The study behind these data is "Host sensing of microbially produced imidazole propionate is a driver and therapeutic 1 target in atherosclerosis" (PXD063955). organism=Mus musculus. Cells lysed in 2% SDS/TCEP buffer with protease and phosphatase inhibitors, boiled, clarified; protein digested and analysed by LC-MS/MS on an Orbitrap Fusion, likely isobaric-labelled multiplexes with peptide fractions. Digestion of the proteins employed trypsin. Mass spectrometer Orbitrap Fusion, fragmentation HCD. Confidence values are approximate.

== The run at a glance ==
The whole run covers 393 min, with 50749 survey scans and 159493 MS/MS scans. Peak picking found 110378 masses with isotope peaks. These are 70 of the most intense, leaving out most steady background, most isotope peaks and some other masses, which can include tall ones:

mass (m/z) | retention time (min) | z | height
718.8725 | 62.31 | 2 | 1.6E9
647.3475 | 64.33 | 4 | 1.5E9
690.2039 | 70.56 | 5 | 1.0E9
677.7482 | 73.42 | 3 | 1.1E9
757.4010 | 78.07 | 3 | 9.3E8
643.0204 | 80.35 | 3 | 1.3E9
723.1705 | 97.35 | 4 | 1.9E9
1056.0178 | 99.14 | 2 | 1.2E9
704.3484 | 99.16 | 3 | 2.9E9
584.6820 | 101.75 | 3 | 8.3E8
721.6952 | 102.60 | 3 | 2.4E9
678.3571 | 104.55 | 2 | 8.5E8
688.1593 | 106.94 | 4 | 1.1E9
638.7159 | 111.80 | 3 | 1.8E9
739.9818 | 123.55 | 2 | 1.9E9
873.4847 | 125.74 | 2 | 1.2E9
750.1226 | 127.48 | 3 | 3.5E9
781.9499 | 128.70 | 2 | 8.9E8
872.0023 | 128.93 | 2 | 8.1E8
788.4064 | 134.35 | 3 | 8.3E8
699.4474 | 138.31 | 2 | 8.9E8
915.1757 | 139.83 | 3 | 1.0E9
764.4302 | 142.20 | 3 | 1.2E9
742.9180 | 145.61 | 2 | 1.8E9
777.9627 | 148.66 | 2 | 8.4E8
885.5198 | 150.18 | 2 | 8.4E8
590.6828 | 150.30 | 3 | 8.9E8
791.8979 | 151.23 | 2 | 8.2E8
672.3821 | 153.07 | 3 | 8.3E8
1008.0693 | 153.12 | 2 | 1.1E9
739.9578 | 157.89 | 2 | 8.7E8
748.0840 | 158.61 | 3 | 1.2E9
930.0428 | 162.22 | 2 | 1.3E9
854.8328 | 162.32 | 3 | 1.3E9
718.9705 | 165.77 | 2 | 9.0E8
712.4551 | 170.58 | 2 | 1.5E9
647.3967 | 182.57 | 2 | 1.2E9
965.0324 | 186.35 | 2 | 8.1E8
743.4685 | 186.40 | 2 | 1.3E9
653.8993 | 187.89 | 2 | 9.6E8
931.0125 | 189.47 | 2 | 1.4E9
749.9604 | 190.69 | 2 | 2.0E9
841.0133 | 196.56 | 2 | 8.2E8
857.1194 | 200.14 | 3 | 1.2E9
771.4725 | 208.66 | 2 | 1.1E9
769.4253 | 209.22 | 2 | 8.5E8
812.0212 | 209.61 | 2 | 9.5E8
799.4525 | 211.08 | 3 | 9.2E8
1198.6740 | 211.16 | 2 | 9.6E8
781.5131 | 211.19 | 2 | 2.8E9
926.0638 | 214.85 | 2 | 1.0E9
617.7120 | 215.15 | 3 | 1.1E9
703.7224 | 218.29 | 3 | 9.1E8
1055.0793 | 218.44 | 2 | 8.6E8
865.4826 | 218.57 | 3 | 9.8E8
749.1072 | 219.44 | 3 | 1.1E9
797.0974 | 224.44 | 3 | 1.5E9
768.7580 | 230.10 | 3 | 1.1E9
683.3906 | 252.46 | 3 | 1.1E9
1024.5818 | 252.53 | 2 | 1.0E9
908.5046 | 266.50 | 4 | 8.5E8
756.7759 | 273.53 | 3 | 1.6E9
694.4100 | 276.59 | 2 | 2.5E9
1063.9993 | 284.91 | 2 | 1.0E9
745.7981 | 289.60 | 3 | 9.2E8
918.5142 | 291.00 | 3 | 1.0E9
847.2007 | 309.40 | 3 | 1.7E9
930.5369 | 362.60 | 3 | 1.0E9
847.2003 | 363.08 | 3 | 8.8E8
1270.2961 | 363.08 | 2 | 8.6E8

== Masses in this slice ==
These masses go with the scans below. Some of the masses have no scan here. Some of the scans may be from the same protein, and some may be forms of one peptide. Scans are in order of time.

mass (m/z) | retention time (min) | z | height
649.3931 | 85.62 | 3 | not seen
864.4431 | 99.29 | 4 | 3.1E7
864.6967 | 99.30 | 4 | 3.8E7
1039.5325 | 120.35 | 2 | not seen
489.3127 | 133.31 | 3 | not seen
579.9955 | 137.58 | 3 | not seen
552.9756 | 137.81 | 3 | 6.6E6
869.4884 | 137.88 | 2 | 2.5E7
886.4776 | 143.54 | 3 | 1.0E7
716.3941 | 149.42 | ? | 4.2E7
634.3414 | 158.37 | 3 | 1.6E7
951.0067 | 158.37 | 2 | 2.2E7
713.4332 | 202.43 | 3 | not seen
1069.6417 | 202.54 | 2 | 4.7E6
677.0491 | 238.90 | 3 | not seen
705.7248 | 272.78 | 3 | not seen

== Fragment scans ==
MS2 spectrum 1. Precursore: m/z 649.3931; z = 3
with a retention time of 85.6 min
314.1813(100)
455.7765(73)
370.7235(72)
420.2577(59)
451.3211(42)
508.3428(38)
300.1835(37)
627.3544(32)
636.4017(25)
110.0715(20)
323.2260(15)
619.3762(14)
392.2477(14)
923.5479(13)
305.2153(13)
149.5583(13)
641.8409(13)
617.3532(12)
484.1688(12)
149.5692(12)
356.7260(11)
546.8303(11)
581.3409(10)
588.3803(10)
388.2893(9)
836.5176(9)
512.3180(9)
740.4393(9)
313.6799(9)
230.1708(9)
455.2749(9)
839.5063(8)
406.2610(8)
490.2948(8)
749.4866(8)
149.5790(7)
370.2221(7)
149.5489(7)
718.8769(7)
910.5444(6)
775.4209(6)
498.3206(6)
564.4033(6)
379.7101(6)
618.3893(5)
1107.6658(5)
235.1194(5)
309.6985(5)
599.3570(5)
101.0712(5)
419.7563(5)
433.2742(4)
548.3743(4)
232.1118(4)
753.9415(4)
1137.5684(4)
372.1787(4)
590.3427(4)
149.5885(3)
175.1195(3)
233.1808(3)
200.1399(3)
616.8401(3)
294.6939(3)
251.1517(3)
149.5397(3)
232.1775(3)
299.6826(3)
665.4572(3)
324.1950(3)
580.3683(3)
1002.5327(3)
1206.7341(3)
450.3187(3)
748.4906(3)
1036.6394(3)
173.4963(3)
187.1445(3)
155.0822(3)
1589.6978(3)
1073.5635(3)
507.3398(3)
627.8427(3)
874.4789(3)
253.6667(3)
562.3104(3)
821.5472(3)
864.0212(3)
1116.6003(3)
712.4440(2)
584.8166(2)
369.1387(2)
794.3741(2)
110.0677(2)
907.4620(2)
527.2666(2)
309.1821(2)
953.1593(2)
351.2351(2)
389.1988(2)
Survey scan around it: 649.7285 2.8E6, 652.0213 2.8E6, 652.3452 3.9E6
Top hit: [+304.2071]-QGHIVAISSIQGK[+304.2071] [0.99]
From: Dehydrogenase/reductase SDR family member 7B (Dhrs7b, Q99J47)
Ion assignments: 101.0712: Imm-Q, 110.0715: Imm-H, 251.1517: internal HI, 305.2153: tag ion, 314.1813: b3²⁺, 370.7235: b4²⁺, 420.2577: b5²⁺, 433.2742: b1, 451.3211: y1, 455.7765: b6²⁺, 490.2948: b2, 508.3428: y2, 512.3180: b7²⁺, 546.8303: b8-H2O²⁺, 590.3427: b9-H2O²⁺, 599.3570: b9²⁺, 618.3893: y3-H2O, 619.3762: y3-NH3, 627.3544: b3, 636.4017: y3, 712.4440: a4, 740.4393: b4, 749.4866: y4, 836.5176: y5, 839.5063: b5, 910.5444: b6, 923.5479: y6, 1036.6394: y7, 1107.6658: y8, 1206.7341: y9

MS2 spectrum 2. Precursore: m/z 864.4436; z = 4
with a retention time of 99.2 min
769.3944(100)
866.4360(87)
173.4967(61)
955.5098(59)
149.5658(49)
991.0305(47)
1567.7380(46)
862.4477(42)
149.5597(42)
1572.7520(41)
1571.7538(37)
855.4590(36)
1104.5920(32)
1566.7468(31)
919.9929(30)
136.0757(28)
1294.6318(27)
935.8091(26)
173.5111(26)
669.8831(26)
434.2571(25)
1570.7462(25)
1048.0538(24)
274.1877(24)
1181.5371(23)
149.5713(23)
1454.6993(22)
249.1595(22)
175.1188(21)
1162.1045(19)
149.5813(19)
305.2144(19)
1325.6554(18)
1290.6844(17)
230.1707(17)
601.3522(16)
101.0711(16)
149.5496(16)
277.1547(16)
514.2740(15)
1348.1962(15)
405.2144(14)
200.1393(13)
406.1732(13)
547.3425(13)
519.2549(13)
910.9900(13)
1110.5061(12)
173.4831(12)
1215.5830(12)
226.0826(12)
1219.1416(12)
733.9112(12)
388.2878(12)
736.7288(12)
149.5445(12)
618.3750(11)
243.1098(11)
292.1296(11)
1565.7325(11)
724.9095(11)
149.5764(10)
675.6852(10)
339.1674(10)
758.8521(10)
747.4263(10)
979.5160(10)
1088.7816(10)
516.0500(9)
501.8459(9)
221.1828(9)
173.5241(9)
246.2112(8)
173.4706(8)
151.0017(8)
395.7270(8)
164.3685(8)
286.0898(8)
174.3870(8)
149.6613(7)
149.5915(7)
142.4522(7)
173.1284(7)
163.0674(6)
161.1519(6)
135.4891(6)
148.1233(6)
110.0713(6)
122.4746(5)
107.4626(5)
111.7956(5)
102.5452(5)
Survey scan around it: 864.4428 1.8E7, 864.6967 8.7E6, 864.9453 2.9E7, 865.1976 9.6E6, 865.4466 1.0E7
Top hit: IYQNIQDGSLDLNAAESGVQHK[+304.2071]PSAPQGGR [0.99]
From: Ras-related protein Rab-14 (Rab14, Q91V41)
Ion assignments: 101.0711: Imm-Q, 110.0713: Imm-H, 136.0757: Imm-Y, 175.1188: y1, 243.1098: internal QGG, 249.1595: a2, 277.1547: b2, 305.2144: tag ion, 405.2144: b3, 406.1732: internal YQN, 514.2740: y5, 519.2549: b4, 601.3522: y9²⁺, 669.8831: y10²⁺, 724.9095: y11-H2O²⁺, 733.9112: y11²⁺, 736.7288: y19³⁺, 769.3944: y8, 910.9900: y15-H2O²⁺, 919.9929: y15²⁺, 955.5098: y16²⁺, 979.5160: y26³⁺, 991.0305: y17²⁺, 1048.0538: y18²⁺, 1104.5920: y19²⁺, 1162.1045: y20²⁺, 1290.6844: y23²⁺, 1348.1962: y24²⁺

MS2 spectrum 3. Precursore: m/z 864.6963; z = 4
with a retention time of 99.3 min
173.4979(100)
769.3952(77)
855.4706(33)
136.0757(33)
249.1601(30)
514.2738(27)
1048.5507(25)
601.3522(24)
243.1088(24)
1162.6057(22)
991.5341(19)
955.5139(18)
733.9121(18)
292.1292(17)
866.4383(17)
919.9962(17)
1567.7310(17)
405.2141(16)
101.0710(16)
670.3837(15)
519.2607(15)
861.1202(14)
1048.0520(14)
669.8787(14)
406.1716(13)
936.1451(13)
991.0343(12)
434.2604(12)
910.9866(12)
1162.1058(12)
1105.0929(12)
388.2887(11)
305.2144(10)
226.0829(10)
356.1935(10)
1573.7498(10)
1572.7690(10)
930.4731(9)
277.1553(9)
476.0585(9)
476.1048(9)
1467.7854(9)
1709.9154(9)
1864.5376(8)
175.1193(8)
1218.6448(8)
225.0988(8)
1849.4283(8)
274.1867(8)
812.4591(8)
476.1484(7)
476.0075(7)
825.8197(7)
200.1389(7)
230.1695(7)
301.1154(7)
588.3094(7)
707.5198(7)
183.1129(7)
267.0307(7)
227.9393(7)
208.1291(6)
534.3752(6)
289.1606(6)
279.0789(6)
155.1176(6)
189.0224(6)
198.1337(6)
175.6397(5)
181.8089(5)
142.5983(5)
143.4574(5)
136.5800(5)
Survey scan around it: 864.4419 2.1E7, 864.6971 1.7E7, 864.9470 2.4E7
Top hit: IYQNIQDGSLDLDAAESGVQHK[+304.2071]PSAPQGGR [0.99]
From: Ras-related protein Rab-14 (Rab14, Q91V41) (or a close relative)
Ion assignments: 101.0710: Imm-Q, 136.0757: Imm-Y, 175.1193: y1, 243.1088: internal QN, 249.1601: a2, 277.1553: b2, 289.1606: y3, 292.1292: internal YQ, 301.1154: internal QDG, 305.2144: tag ion, 356.1935: internal QNI, 405.2141: b3, 406.1716: internal YQN, 514.2738: y5, 519.2607: b4, 601.3522: y9²⁺, 669.8787: y10²⁺, 670.3837: y10²⁺+i, 733.9121: y11²⁺, 769.3952: y8, 855.4706: y14²⁺, 861.1202: y23³⁺, 910.9866: y15-H2O²⁺, 919.9962: y15²⁺, 955.5139: y16²⁺, 991.0343: y17²⁺, 991.5341: y17²⁺+i, 1048.5507: y18²⁺, 1105.0929: y19²⁺, 1162.6057: y20²⁺

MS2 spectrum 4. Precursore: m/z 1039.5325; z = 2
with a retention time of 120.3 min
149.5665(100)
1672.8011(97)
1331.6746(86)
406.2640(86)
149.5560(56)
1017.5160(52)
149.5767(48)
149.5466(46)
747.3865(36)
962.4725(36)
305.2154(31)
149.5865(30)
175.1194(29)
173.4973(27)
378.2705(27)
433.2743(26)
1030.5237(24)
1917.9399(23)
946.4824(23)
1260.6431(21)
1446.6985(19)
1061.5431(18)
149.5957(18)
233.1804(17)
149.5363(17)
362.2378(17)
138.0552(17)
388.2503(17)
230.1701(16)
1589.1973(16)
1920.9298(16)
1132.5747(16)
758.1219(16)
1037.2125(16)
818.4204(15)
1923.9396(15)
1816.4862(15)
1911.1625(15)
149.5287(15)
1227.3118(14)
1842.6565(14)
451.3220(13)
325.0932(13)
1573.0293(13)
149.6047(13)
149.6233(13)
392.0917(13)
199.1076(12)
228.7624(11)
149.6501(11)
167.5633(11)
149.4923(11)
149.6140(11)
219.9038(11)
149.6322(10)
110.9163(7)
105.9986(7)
Top hit: [+304.2071]-TPEDAQAVMNAQTEIR [0.99]
From: La-related protein 7 (Larp7, Q05CL8)
Ion assignments: 175.1194: y1, 305.2154: tag ion, 378.2705: a1, 406.2640: b1, 747.3865: b4, 818.4204: b5, 946.4824: b6, 962.4725: y8, 1017.5160: b7, 1030.5237: precursor-H2O²⁺, 1061.5431: y9, 1132.5747: y10, 1260.6431: y11, 1331.6746: y12, 1446.6985: y13, 1672.8011: y15

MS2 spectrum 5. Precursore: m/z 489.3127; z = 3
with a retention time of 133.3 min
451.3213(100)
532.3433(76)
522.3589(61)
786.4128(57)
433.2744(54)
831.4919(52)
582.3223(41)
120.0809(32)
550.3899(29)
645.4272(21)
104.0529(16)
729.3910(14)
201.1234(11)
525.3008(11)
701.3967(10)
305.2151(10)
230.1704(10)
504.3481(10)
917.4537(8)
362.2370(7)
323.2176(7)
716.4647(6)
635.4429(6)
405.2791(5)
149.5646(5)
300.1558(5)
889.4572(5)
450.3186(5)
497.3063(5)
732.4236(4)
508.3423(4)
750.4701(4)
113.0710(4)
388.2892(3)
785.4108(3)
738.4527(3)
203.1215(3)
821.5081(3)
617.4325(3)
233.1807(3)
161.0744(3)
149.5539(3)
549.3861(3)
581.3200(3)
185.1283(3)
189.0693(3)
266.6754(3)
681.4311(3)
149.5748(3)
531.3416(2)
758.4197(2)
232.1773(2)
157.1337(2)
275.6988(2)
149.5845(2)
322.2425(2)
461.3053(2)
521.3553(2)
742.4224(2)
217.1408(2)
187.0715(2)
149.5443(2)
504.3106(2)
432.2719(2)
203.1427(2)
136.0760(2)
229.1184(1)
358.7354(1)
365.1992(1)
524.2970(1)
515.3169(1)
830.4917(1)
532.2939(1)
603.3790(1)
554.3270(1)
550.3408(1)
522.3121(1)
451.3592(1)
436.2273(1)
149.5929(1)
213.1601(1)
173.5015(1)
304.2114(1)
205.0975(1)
Top hit: [+304.2071]-QVLADIAK[+304.2071] [0.99]
From: La-related protein 7 (Larp7, Q05CL8)
Ion assignments: 157.1337: internal LA-CO, 185.1283: internal LA, 187.0715: internal AD, 201.1234: internal DI-CO, 213.1601: internal VL, 229.1184: internal DI, 300.1558: internal LAD, 305.2151: tag ion, 405.2791: a1, 433.2744: b1, 451.3213: y1, 504.3481: a2, 515.3169: b2-NH3, 522.3589: y2, 532.3433: b2, 617.4325: a3, 635.4429: y3, 645.4272: b3, 716.4647: b4, 750.4701: y4, 821.5081: y5, 831.4919: b5
Looks chimeric with: [+304.2071]-GYGFGMVK[+304.2071] [z=3] - 525.3008: b2, 550.3899: y2, 582.3223: b3, 681.4311: y3, 729.3910: b4, 738.4527: y4, 786.4128: b5, 917.4537: b6

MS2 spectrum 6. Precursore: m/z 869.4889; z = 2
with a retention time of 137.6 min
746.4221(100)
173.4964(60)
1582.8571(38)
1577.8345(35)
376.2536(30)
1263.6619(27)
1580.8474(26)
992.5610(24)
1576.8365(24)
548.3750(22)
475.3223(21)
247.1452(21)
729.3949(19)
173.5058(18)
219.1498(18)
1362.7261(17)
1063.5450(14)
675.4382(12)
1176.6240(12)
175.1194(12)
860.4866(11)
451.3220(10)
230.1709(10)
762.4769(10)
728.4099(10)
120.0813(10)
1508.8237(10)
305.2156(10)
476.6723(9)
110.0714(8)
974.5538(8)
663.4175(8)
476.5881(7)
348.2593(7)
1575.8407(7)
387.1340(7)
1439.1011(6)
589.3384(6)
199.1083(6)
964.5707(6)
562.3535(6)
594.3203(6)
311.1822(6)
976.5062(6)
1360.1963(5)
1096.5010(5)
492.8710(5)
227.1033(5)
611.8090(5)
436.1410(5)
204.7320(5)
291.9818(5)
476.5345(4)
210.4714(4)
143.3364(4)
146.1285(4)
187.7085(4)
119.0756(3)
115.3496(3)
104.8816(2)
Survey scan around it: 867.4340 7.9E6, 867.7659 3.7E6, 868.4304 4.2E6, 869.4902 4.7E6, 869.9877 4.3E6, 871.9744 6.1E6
Top hit: [+304.2071]-AVSISTEPPTYLR [0.99]
From: SWI/SNF-related matrix-associated actin-dependent regulator of chromatin subfamily B member 1 (Smarcb1, Q9Z0H3)
Ion assignments: 175.1194: y1, 199.1083: internal PT, 227.1033: internal EP, 305.2156: tag ion, 348.2593: a1, 376.2536: b1, 475.3223: b2, 562.3535: b3, 675.4382: b4, 728.4099: y6-H2O, 729.3949: y6-NH3, 746.4221: y6, 762.4769: b5, 860.4866: precursor-H2O²⁺, 964.5707: a7, 974.5538: b7-H2O, 976.5062: y8, 992.5610: b7, 1063.5450: y9, 1176.6240: y10, 1263.6619: y11, 1362.7261: y12

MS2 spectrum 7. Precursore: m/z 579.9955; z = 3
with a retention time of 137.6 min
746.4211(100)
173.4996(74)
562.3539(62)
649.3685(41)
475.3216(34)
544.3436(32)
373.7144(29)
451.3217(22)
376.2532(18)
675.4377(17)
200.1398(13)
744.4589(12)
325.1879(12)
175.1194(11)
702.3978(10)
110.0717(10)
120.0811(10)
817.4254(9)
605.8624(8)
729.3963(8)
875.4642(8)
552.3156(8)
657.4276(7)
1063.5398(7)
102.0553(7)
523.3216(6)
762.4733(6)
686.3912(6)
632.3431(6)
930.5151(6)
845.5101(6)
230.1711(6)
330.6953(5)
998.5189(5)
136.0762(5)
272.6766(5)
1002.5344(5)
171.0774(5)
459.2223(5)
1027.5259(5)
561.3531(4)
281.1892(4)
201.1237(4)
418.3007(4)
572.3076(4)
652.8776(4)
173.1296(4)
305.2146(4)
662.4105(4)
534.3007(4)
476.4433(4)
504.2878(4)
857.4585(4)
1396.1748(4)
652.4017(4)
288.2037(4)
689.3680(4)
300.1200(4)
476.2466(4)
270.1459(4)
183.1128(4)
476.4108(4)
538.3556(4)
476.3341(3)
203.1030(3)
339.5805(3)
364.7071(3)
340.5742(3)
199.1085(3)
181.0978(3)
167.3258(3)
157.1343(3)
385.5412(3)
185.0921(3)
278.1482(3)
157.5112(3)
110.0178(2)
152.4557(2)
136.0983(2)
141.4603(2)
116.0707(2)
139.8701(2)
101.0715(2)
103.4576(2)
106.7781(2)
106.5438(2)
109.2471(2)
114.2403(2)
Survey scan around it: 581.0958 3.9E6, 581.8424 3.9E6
The same neutral mass as scan 6, at another charge and at about the same time. Shared peaks include that scan's b1, b2, b3, b4, b5, y1, y6 and y9.
Top hit: [+304.2071]-AVSISTEPPTYLR [0.99]
From: SWI/SNF-related matrix-associated actin-dependent regulator of chromatin subfamily B member 1 (Smarcb1, Q9Z0H3)
Ion assignments: 102.0553: Imm-E, 136.0762: Imm-Y, 173.1296: internal SI-CO, 175.1194: y1, 181.0978: internal PT-H2O, 183.1128: internal SI-H2O, 199.1085: internal PT, 201.1237: internal SI, 288.2037: y2, 305.2146: tag ion, 325.1879: y5²⁺, 364.7071: y6-H2O²⁺, 373.7144: y6²⁺, 376.2532: b1, 459.2223: internal PPTY, 475.3216: b2, 534.3007: y4-H2O, 544.3436: b3-H2O, 552.3156: y4, 562.3539: b3, 572.3076: internal PPTYL, 649.3685: y5, 657.4276: b4-H2O, 675.4377: b4, 729.3963: y6-NH3, 744.4589: b5-H2O, 746.4211: y6, 762.4733: b5, 845.5101: b6-H2O, 857.4585: y7-H2O, 875.4642: y7, 1063.5398: y9

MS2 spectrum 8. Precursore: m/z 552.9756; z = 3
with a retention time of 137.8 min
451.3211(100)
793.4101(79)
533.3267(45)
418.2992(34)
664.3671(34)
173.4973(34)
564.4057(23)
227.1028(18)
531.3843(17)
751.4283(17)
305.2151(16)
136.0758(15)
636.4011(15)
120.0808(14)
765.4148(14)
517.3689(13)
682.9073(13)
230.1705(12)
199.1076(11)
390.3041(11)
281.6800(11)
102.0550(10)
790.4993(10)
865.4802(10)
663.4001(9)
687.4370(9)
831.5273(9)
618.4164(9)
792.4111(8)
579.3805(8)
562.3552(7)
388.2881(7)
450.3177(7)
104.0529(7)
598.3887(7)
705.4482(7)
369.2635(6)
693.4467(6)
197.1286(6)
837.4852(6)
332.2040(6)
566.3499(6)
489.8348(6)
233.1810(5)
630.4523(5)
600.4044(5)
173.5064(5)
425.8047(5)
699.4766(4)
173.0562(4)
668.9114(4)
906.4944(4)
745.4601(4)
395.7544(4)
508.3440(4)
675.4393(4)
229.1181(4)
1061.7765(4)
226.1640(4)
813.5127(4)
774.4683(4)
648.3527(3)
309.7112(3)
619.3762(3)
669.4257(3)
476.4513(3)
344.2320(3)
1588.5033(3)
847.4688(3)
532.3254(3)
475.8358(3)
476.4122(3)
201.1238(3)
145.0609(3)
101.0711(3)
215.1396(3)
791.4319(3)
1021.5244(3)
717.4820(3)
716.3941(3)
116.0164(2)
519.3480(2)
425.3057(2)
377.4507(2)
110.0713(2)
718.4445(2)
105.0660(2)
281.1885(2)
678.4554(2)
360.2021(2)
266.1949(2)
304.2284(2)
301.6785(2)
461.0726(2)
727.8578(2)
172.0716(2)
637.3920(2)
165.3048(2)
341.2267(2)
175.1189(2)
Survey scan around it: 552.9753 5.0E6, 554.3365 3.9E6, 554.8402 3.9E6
Top hit: [+304.2071]-LDMEIDGQK[+304.2071] [0.99]
From: SWI/SNF-related matrix-associated actin-dependent regulator of chromatin subfamily B member 1 (Smarcb1, Q9Z0H3)
Ion assignments: 101.0711: Imm-Q, 102.0550: Imm-E, 104.0529: Imm-M, 145.0609: internal DG-CO, 173.0562: internal DG, 201.1238: internal ID-CO, 226.1640: y1²⁺, 229.1181: internal ID, 281.6800: y2-NH3²⁺, 305.2151: tag ion, 390.3041: a1, 418.2992: b1, 451.3211: y1, 533.3267: b2, 562.3552: y2-NH3, 579.3805: y2, 619.3762: y3-NH3, 636.4011: y3, 664.3671: b3, 751.4283: y4, 765.4148: a4, 793.4101: b4, 906.4944: b5, 1021.5244: b6
Looks chimeric with: [+304.2071]-ILSSC[+57.0215]PEIK[+304.2071] [z=3] - 531.3843: b2, 564.4057: y2, 618.4164: b3, 693.4467: y3, 705.4482: b4, 790.4993: y4, 865.4802: b5

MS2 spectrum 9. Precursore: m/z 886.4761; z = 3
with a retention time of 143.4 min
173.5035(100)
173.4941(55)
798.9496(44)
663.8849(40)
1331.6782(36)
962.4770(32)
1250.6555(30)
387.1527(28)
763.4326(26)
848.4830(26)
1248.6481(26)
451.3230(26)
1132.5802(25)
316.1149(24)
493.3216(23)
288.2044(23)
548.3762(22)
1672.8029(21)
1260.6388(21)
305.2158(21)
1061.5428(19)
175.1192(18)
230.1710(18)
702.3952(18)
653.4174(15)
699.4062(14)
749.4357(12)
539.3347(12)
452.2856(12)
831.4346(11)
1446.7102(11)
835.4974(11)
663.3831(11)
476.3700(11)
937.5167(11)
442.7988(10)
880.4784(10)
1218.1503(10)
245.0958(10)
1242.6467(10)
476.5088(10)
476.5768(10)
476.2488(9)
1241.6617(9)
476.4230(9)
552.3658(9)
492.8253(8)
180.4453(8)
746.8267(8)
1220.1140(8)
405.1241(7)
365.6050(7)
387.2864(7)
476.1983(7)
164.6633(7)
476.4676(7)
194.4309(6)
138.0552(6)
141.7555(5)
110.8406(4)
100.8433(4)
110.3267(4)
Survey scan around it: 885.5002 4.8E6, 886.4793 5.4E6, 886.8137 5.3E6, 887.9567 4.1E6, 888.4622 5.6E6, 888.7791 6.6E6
Compared with scan 4, the neutral mass is about 579.36 Da heavier. The peaks in common include that scan's y1, y8, y9, y10, y11, y12, y13 and y15.
Top hit: [+304.2071]-FK[+304.2071]TPEDAQAVMNAQTEIR [0.99]
From: La-related protein 7 (Larp7, Q05CL8)
Ion assignments: 175.1192: y1, 288.2044: y2, 305.2158: tag ion, 316.1149: internal EDA, 442.7988: b2²⁺, 452.2856: b1, 493.3216: b3²⁺, 663.8849: b6²⁺, 699.4062: b7²⁺, 763.4326: b8²⁺, 798.9496: b9²⁺, 831.4346: y7, 848.4830: b10²⁺, 880.4784: precursor-H2O³⁺, 962.4770: y8, 1061.5428: y9, 1132.5802: y10, 1260.6388: y11, 1331.6782: y12, 1446.7102: y13, 1672.8029: y15

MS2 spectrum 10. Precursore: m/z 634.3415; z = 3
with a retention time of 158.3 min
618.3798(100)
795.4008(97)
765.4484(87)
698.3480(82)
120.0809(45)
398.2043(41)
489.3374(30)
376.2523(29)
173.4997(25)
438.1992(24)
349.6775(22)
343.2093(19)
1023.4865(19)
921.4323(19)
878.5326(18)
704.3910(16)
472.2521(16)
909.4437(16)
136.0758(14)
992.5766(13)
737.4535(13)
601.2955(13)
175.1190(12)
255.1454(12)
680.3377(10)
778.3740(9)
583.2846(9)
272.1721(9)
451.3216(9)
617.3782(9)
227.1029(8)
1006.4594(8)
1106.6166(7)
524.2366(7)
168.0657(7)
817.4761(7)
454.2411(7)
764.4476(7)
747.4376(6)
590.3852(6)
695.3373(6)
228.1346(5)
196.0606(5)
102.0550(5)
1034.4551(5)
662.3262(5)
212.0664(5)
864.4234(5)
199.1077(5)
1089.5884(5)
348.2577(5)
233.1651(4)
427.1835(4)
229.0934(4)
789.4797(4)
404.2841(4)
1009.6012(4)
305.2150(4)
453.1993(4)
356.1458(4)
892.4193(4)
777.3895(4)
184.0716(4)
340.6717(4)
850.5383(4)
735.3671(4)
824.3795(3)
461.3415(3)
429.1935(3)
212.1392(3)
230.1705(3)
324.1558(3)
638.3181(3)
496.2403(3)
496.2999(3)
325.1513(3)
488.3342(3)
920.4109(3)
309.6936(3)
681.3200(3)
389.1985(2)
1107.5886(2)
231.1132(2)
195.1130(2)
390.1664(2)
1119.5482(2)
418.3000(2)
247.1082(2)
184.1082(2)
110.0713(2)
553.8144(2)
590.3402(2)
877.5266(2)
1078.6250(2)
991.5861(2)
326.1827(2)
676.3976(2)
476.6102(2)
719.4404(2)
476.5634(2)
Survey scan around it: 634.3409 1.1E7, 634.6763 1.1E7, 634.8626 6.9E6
Top hit: [+304.2071]-AIEFLNNPPEEAPR [0.99]
From: La-related protein 7 (Larp7, Q05CL8)
Ion assignments: 102.0550: Imm-E, 120.0809: Imm-F, 175.1190: y1, 195.1130: internal PP, 199.1077: internal PE-CO, 227.1029: internal PE, 228.1346: internal LN, 229.0934: internal NN, 255.1454: y2-NH3, 272.1721: y2, 305.2150: tag ion, 324.1558: internal PPE, 326.1827: y3-NH3, 340.6717: y6-H2O²⁺, 343.2093: y3, 348.2577: a1, 349.6775: y6²⁺, 356.1458: internal PEE, 376.2523: b1, 389.1985: y7-H2O²⁺, 398.2043: y7²⁺, 427.1835: internal PEEA, 438.1992: internal NPPE, 453.1993: internal PPEE, 454.2411: y4-H2O, 461.3415: a2, 472.2521: y4, 489.3374: b2, 524.2366: internal PPEEA, 583.2846: y5-H2O, 590.3852: a3, 601.2955: y5, 618.3798: b3, 680.3377: y6-H2O, 681.3200: y6-NH3, 698.3480: y6, 737.4535: a4, 747.4376: b4-H2O, 765.4484: b4, 777.3895: y7-H2O, 778.3740: y7-NH3, 795.4008: y7, 850.5383: a5, 878.5326: b5, 892.4193: y8-NH3, 909.4437: y8, 992.5766: b6, 1006.4594: y9-NH3, 1023.4865: y9, 1078.6250: a7, 1089.5884: b7-NH3, 1106.6166: b7, 1119.5482: y10-NH3
Looks chimeric with: [+304.2071]-VEGNLYPEYLEDR [z=3] - 695.3373: y5, 704.3910: b4, 817.4761: b5, 824.3795: y6, 921.4323: y7

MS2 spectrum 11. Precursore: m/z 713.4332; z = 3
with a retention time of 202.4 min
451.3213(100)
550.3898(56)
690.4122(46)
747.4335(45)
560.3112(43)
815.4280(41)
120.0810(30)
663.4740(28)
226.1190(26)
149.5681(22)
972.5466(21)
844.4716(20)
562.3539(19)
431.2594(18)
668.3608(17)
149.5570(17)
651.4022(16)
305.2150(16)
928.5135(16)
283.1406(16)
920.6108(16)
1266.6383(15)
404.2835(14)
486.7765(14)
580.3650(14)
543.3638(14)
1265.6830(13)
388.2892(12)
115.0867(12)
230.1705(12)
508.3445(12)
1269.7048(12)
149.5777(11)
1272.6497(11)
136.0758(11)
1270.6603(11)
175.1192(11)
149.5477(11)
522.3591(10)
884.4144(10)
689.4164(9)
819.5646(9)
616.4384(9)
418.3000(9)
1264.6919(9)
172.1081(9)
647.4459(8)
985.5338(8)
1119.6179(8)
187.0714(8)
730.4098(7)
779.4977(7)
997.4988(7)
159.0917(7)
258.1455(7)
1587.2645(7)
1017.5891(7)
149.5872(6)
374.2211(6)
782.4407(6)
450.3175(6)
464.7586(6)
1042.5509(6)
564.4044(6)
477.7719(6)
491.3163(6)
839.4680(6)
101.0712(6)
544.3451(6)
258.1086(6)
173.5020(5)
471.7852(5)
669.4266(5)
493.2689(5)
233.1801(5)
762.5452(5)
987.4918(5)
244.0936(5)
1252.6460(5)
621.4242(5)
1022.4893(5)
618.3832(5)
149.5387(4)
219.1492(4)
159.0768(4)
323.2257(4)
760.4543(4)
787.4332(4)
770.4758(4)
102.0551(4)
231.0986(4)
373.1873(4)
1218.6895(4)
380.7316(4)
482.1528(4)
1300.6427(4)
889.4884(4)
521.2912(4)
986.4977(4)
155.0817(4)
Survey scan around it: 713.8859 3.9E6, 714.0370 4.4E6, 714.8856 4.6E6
Top hit: [+304.2071]-VSAQGPQFVTGVIVK[+304.2071] [0.99]
From: La-related protein 7 (Larp7, Q05CL8)
Ion assignments: 101.0712: Imm-Q, 120.0810: Imm-F, 258.1455: internal VTG, 283.1406: internal QGP, 305.2150: tag ion, 373.1873: internal PQF, 404.2835: b1, 451.3213: y1, 491.3163: b2, 544.3451: b3-H2O, 550.3898: y2, 562.3539: b3, 663.4740: y3, 690.4122: b4, 730.4098: b5-NH3, 747.4335: b5, 762.5452: y4, 819.5646: y5, 920.6108: y6, 972.5466: b7, 1119.6179: b8, 1218.6895: b9
Looks chimeric with: [+304.2071]-YDWDLLAAR [z=2] - 175.1192: y1, 543.3638: y5, 844.4716: y7, 884.4144: b4, 997.4988: b5

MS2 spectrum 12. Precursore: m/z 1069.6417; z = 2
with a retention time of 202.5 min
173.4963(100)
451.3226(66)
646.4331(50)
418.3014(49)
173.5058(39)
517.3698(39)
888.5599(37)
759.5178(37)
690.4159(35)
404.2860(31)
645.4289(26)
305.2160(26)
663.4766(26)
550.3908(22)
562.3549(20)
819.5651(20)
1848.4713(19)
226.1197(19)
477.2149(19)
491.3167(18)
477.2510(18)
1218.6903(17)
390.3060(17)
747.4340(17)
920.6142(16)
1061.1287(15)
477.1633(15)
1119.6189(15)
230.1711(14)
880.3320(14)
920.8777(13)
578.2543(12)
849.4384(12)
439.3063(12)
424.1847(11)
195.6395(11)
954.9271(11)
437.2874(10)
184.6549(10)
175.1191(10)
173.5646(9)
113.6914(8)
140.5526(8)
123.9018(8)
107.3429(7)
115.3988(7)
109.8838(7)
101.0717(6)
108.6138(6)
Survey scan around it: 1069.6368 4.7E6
The same neutral mass as scan 11, in a different charge state and at about the same time. The peaks in common include that scan's b5, b8, b9, y1, y2, y3, y5 and y6.
Top hit: [+304.2071]-VSAQGPQFVTGVIVK[+304.2071] [0.99]
From: La-related protein 7 (Larp7, Q05CL8)
Ion assignments: 101.0717: Imm-Q, 305.2160: tag ion, 404.2860: b1, 451.3226: y1, 491.3167: b2, 550.3908: y2, 562.3549: b3, 663.4766: y3, 690.4159: b4, 747.4340: b5, 819.5651: y5, 920.6142: y6, 1061.1287: precursor-NH3²⁺, 1119.6189: b8, 1218.6903: b9

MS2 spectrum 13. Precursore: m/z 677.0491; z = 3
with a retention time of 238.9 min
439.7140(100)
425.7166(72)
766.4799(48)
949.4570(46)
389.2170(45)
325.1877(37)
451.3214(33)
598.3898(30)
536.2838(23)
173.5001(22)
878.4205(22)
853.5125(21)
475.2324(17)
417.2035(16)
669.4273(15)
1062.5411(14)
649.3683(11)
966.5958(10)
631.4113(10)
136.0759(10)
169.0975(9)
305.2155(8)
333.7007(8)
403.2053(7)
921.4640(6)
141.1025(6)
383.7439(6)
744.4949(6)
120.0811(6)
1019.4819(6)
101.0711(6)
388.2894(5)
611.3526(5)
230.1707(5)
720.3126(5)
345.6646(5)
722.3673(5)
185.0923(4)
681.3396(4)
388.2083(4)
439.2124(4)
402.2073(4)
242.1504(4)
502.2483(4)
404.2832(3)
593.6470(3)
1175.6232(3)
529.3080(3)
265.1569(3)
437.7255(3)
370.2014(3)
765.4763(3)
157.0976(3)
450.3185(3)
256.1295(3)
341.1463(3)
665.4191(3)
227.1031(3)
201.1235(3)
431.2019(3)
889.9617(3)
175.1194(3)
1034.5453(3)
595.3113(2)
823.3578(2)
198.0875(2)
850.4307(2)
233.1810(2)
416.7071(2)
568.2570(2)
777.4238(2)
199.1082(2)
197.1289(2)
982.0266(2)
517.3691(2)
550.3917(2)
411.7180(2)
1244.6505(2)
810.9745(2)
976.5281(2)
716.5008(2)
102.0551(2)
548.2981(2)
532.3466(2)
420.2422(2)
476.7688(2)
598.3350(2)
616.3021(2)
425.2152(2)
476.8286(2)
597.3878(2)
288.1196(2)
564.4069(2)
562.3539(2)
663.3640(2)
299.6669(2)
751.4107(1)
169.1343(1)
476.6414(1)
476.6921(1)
Top hit: unknown

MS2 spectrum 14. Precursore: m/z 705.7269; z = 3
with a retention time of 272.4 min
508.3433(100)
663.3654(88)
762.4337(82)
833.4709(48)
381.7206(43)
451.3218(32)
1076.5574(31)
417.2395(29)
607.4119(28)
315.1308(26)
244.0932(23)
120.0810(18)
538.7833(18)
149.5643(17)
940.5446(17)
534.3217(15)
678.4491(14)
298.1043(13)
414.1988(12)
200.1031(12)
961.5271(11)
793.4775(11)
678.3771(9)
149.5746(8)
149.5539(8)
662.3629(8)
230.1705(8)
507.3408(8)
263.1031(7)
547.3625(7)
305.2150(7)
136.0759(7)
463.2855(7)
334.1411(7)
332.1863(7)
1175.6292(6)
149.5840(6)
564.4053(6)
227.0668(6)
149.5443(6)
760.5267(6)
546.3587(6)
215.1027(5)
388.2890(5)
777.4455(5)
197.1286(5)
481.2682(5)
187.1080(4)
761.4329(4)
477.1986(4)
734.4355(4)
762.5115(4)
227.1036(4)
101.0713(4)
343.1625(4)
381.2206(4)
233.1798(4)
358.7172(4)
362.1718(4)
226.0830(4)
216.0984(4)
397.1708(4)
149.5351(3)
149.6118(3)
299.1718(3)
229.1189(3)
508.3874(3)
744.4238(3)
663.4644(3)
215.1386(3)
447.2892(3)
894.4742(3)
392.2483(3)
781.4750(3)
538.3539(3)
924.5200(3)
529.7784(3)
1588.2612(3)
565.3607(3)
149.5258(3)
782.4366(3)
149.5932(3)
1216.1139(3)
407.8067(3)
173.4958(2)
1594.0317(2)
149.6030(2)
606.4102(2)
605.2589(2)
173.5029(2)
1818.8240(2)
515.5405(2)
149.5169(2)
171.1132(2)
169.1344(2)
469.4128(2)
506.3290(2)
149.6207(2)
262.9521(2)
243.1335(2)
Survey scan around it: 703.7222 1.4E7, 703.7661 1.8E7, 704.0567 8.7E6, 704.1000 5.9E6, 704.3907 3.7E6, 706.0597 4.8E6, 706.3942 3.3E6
Top hit: [+304.2071]-SAAEVAQDVFDAVGK[+304.2071] [0.99]
From: Dehydrogenase/reductase SDR family member 7B (Dhrs7b, Q99J47)
Ion assignments: 101.0713: Imm-Q, 120.0810: Imm-F, 171.1132: internal VA, 187.1080: internal DV-CO, 200.1031: internal AQ, 215.1027: internal DV, 216.0984: internal QD-CO, 229.1189: internal EV, 244.0932: internal QD, 263.1031: internal FD, 299.1718: internal VAQ, 305.2150: tag ion, 315.1308: internal AQD, 334.1411: internal FDA, 343.1625: internal QDV, 362.1718: internal DVF, 392.2483: b1, 414.1988: internal VAQD, 451.3218: y1, 463.2855: b2, 477.1986: internal DVFD, 506.3290: a3, 508.3433: y2, 534.3217: b3, 607.4119: y3, 663.3654: b4, 678.4491: y4, 734.4355: a5, 744.4238: b5-H2O, 762.4337: b5, 793.4775: y5, 833.4709: b6, 940.5446: y6, 961.5271: b7, 1076.5574: b8, 1175.6292: b9

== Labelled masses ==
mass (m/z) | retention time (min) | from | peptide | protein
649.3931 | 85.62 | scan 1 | [+304.2071]-QGHIVAISSIQGK[+304.2071] | Dhrs7b
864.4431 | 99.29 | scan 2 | IYQNIQDGSLDLNAAESGVQHK[+304.2071]PSAPQGGR | Rab14
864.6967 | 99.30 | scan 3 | IYQNIQDGSLDLDAAESGVQHK[+304.2071]PSAPQGGR | Rab14 (or a close relative)
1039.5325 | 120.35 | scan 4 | [+304.2071]-TPEDAQAVMNAQTEIR | Larp7
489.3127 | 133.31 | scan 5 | [+304.2071]-QVLADIAK[+304.2071] | Larp7
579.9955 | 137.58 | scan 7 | [+304.2071]-AVSISTEPPTYLR | Smarcb1
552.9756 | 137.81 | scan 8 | [+304.2071]-LDMEIDGQK[+304.2071] | Smarcb1
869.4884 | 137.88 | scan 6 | [+304.2071]-AVSISTEPPTYLR | Smarcb1
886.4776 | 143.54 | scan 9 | [+304.2071]-FK[+304.2071]TPEDAQAVMNAQTEIR | Larp7
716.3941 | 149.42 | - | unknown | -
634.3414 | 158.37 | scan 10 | [+304.2071]-AIEFLNNPPEEAPR | Larp7
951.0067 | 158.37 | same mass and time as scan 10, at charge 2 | [+304.2071]-AIEFLNNPPEEAPR | Larp7
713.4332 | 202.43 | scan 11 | [+304.2071]-VSAQGPQFVTGVIVK[+304.2071] | Larp7
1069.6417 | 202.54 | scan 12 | [+304.2071]-VSAQGPQFVTGVIVK[+304.2071] | Larp7
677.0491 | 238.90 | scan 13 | unknown | -
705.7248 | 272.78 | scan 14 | [+304.2071]-SAAEVAQDVFDAVGK[+304.2071] | Dhrs7b

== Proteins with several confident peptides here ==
- Scans 1 and 14: 2 peptides of Dehydrogenase/reductase SDR family member 7B (Dhrs7b, Q99J47). These scans cover residues 184-196 and 266-280 of its 323 residues.
- Scans 2 and 3: 2 peptides of Ras-related protein Rab-14 (Rab14, Q91V41). These scans cover residues 172-201 of its 215 residues. 1 of the peptides could also come from a close relative.
- Scans 4, 5, 9, 10, 11 and 12: 5 peptides of La-related protein 7 (Larp7, Q05CL8). These scans cover residues 27-34, 176-189, 432-446 and 485-502 of its 570 residues.
- Scans 6, 7 and 8: 2 peptides of SWI/SNF-related matrix-associated actin-dependent regulator of chromatin subfamily B member 1 (Smarcb1, Q9Z0H3). These scans cover residues 109-121 and 191-199 of its 385 residues.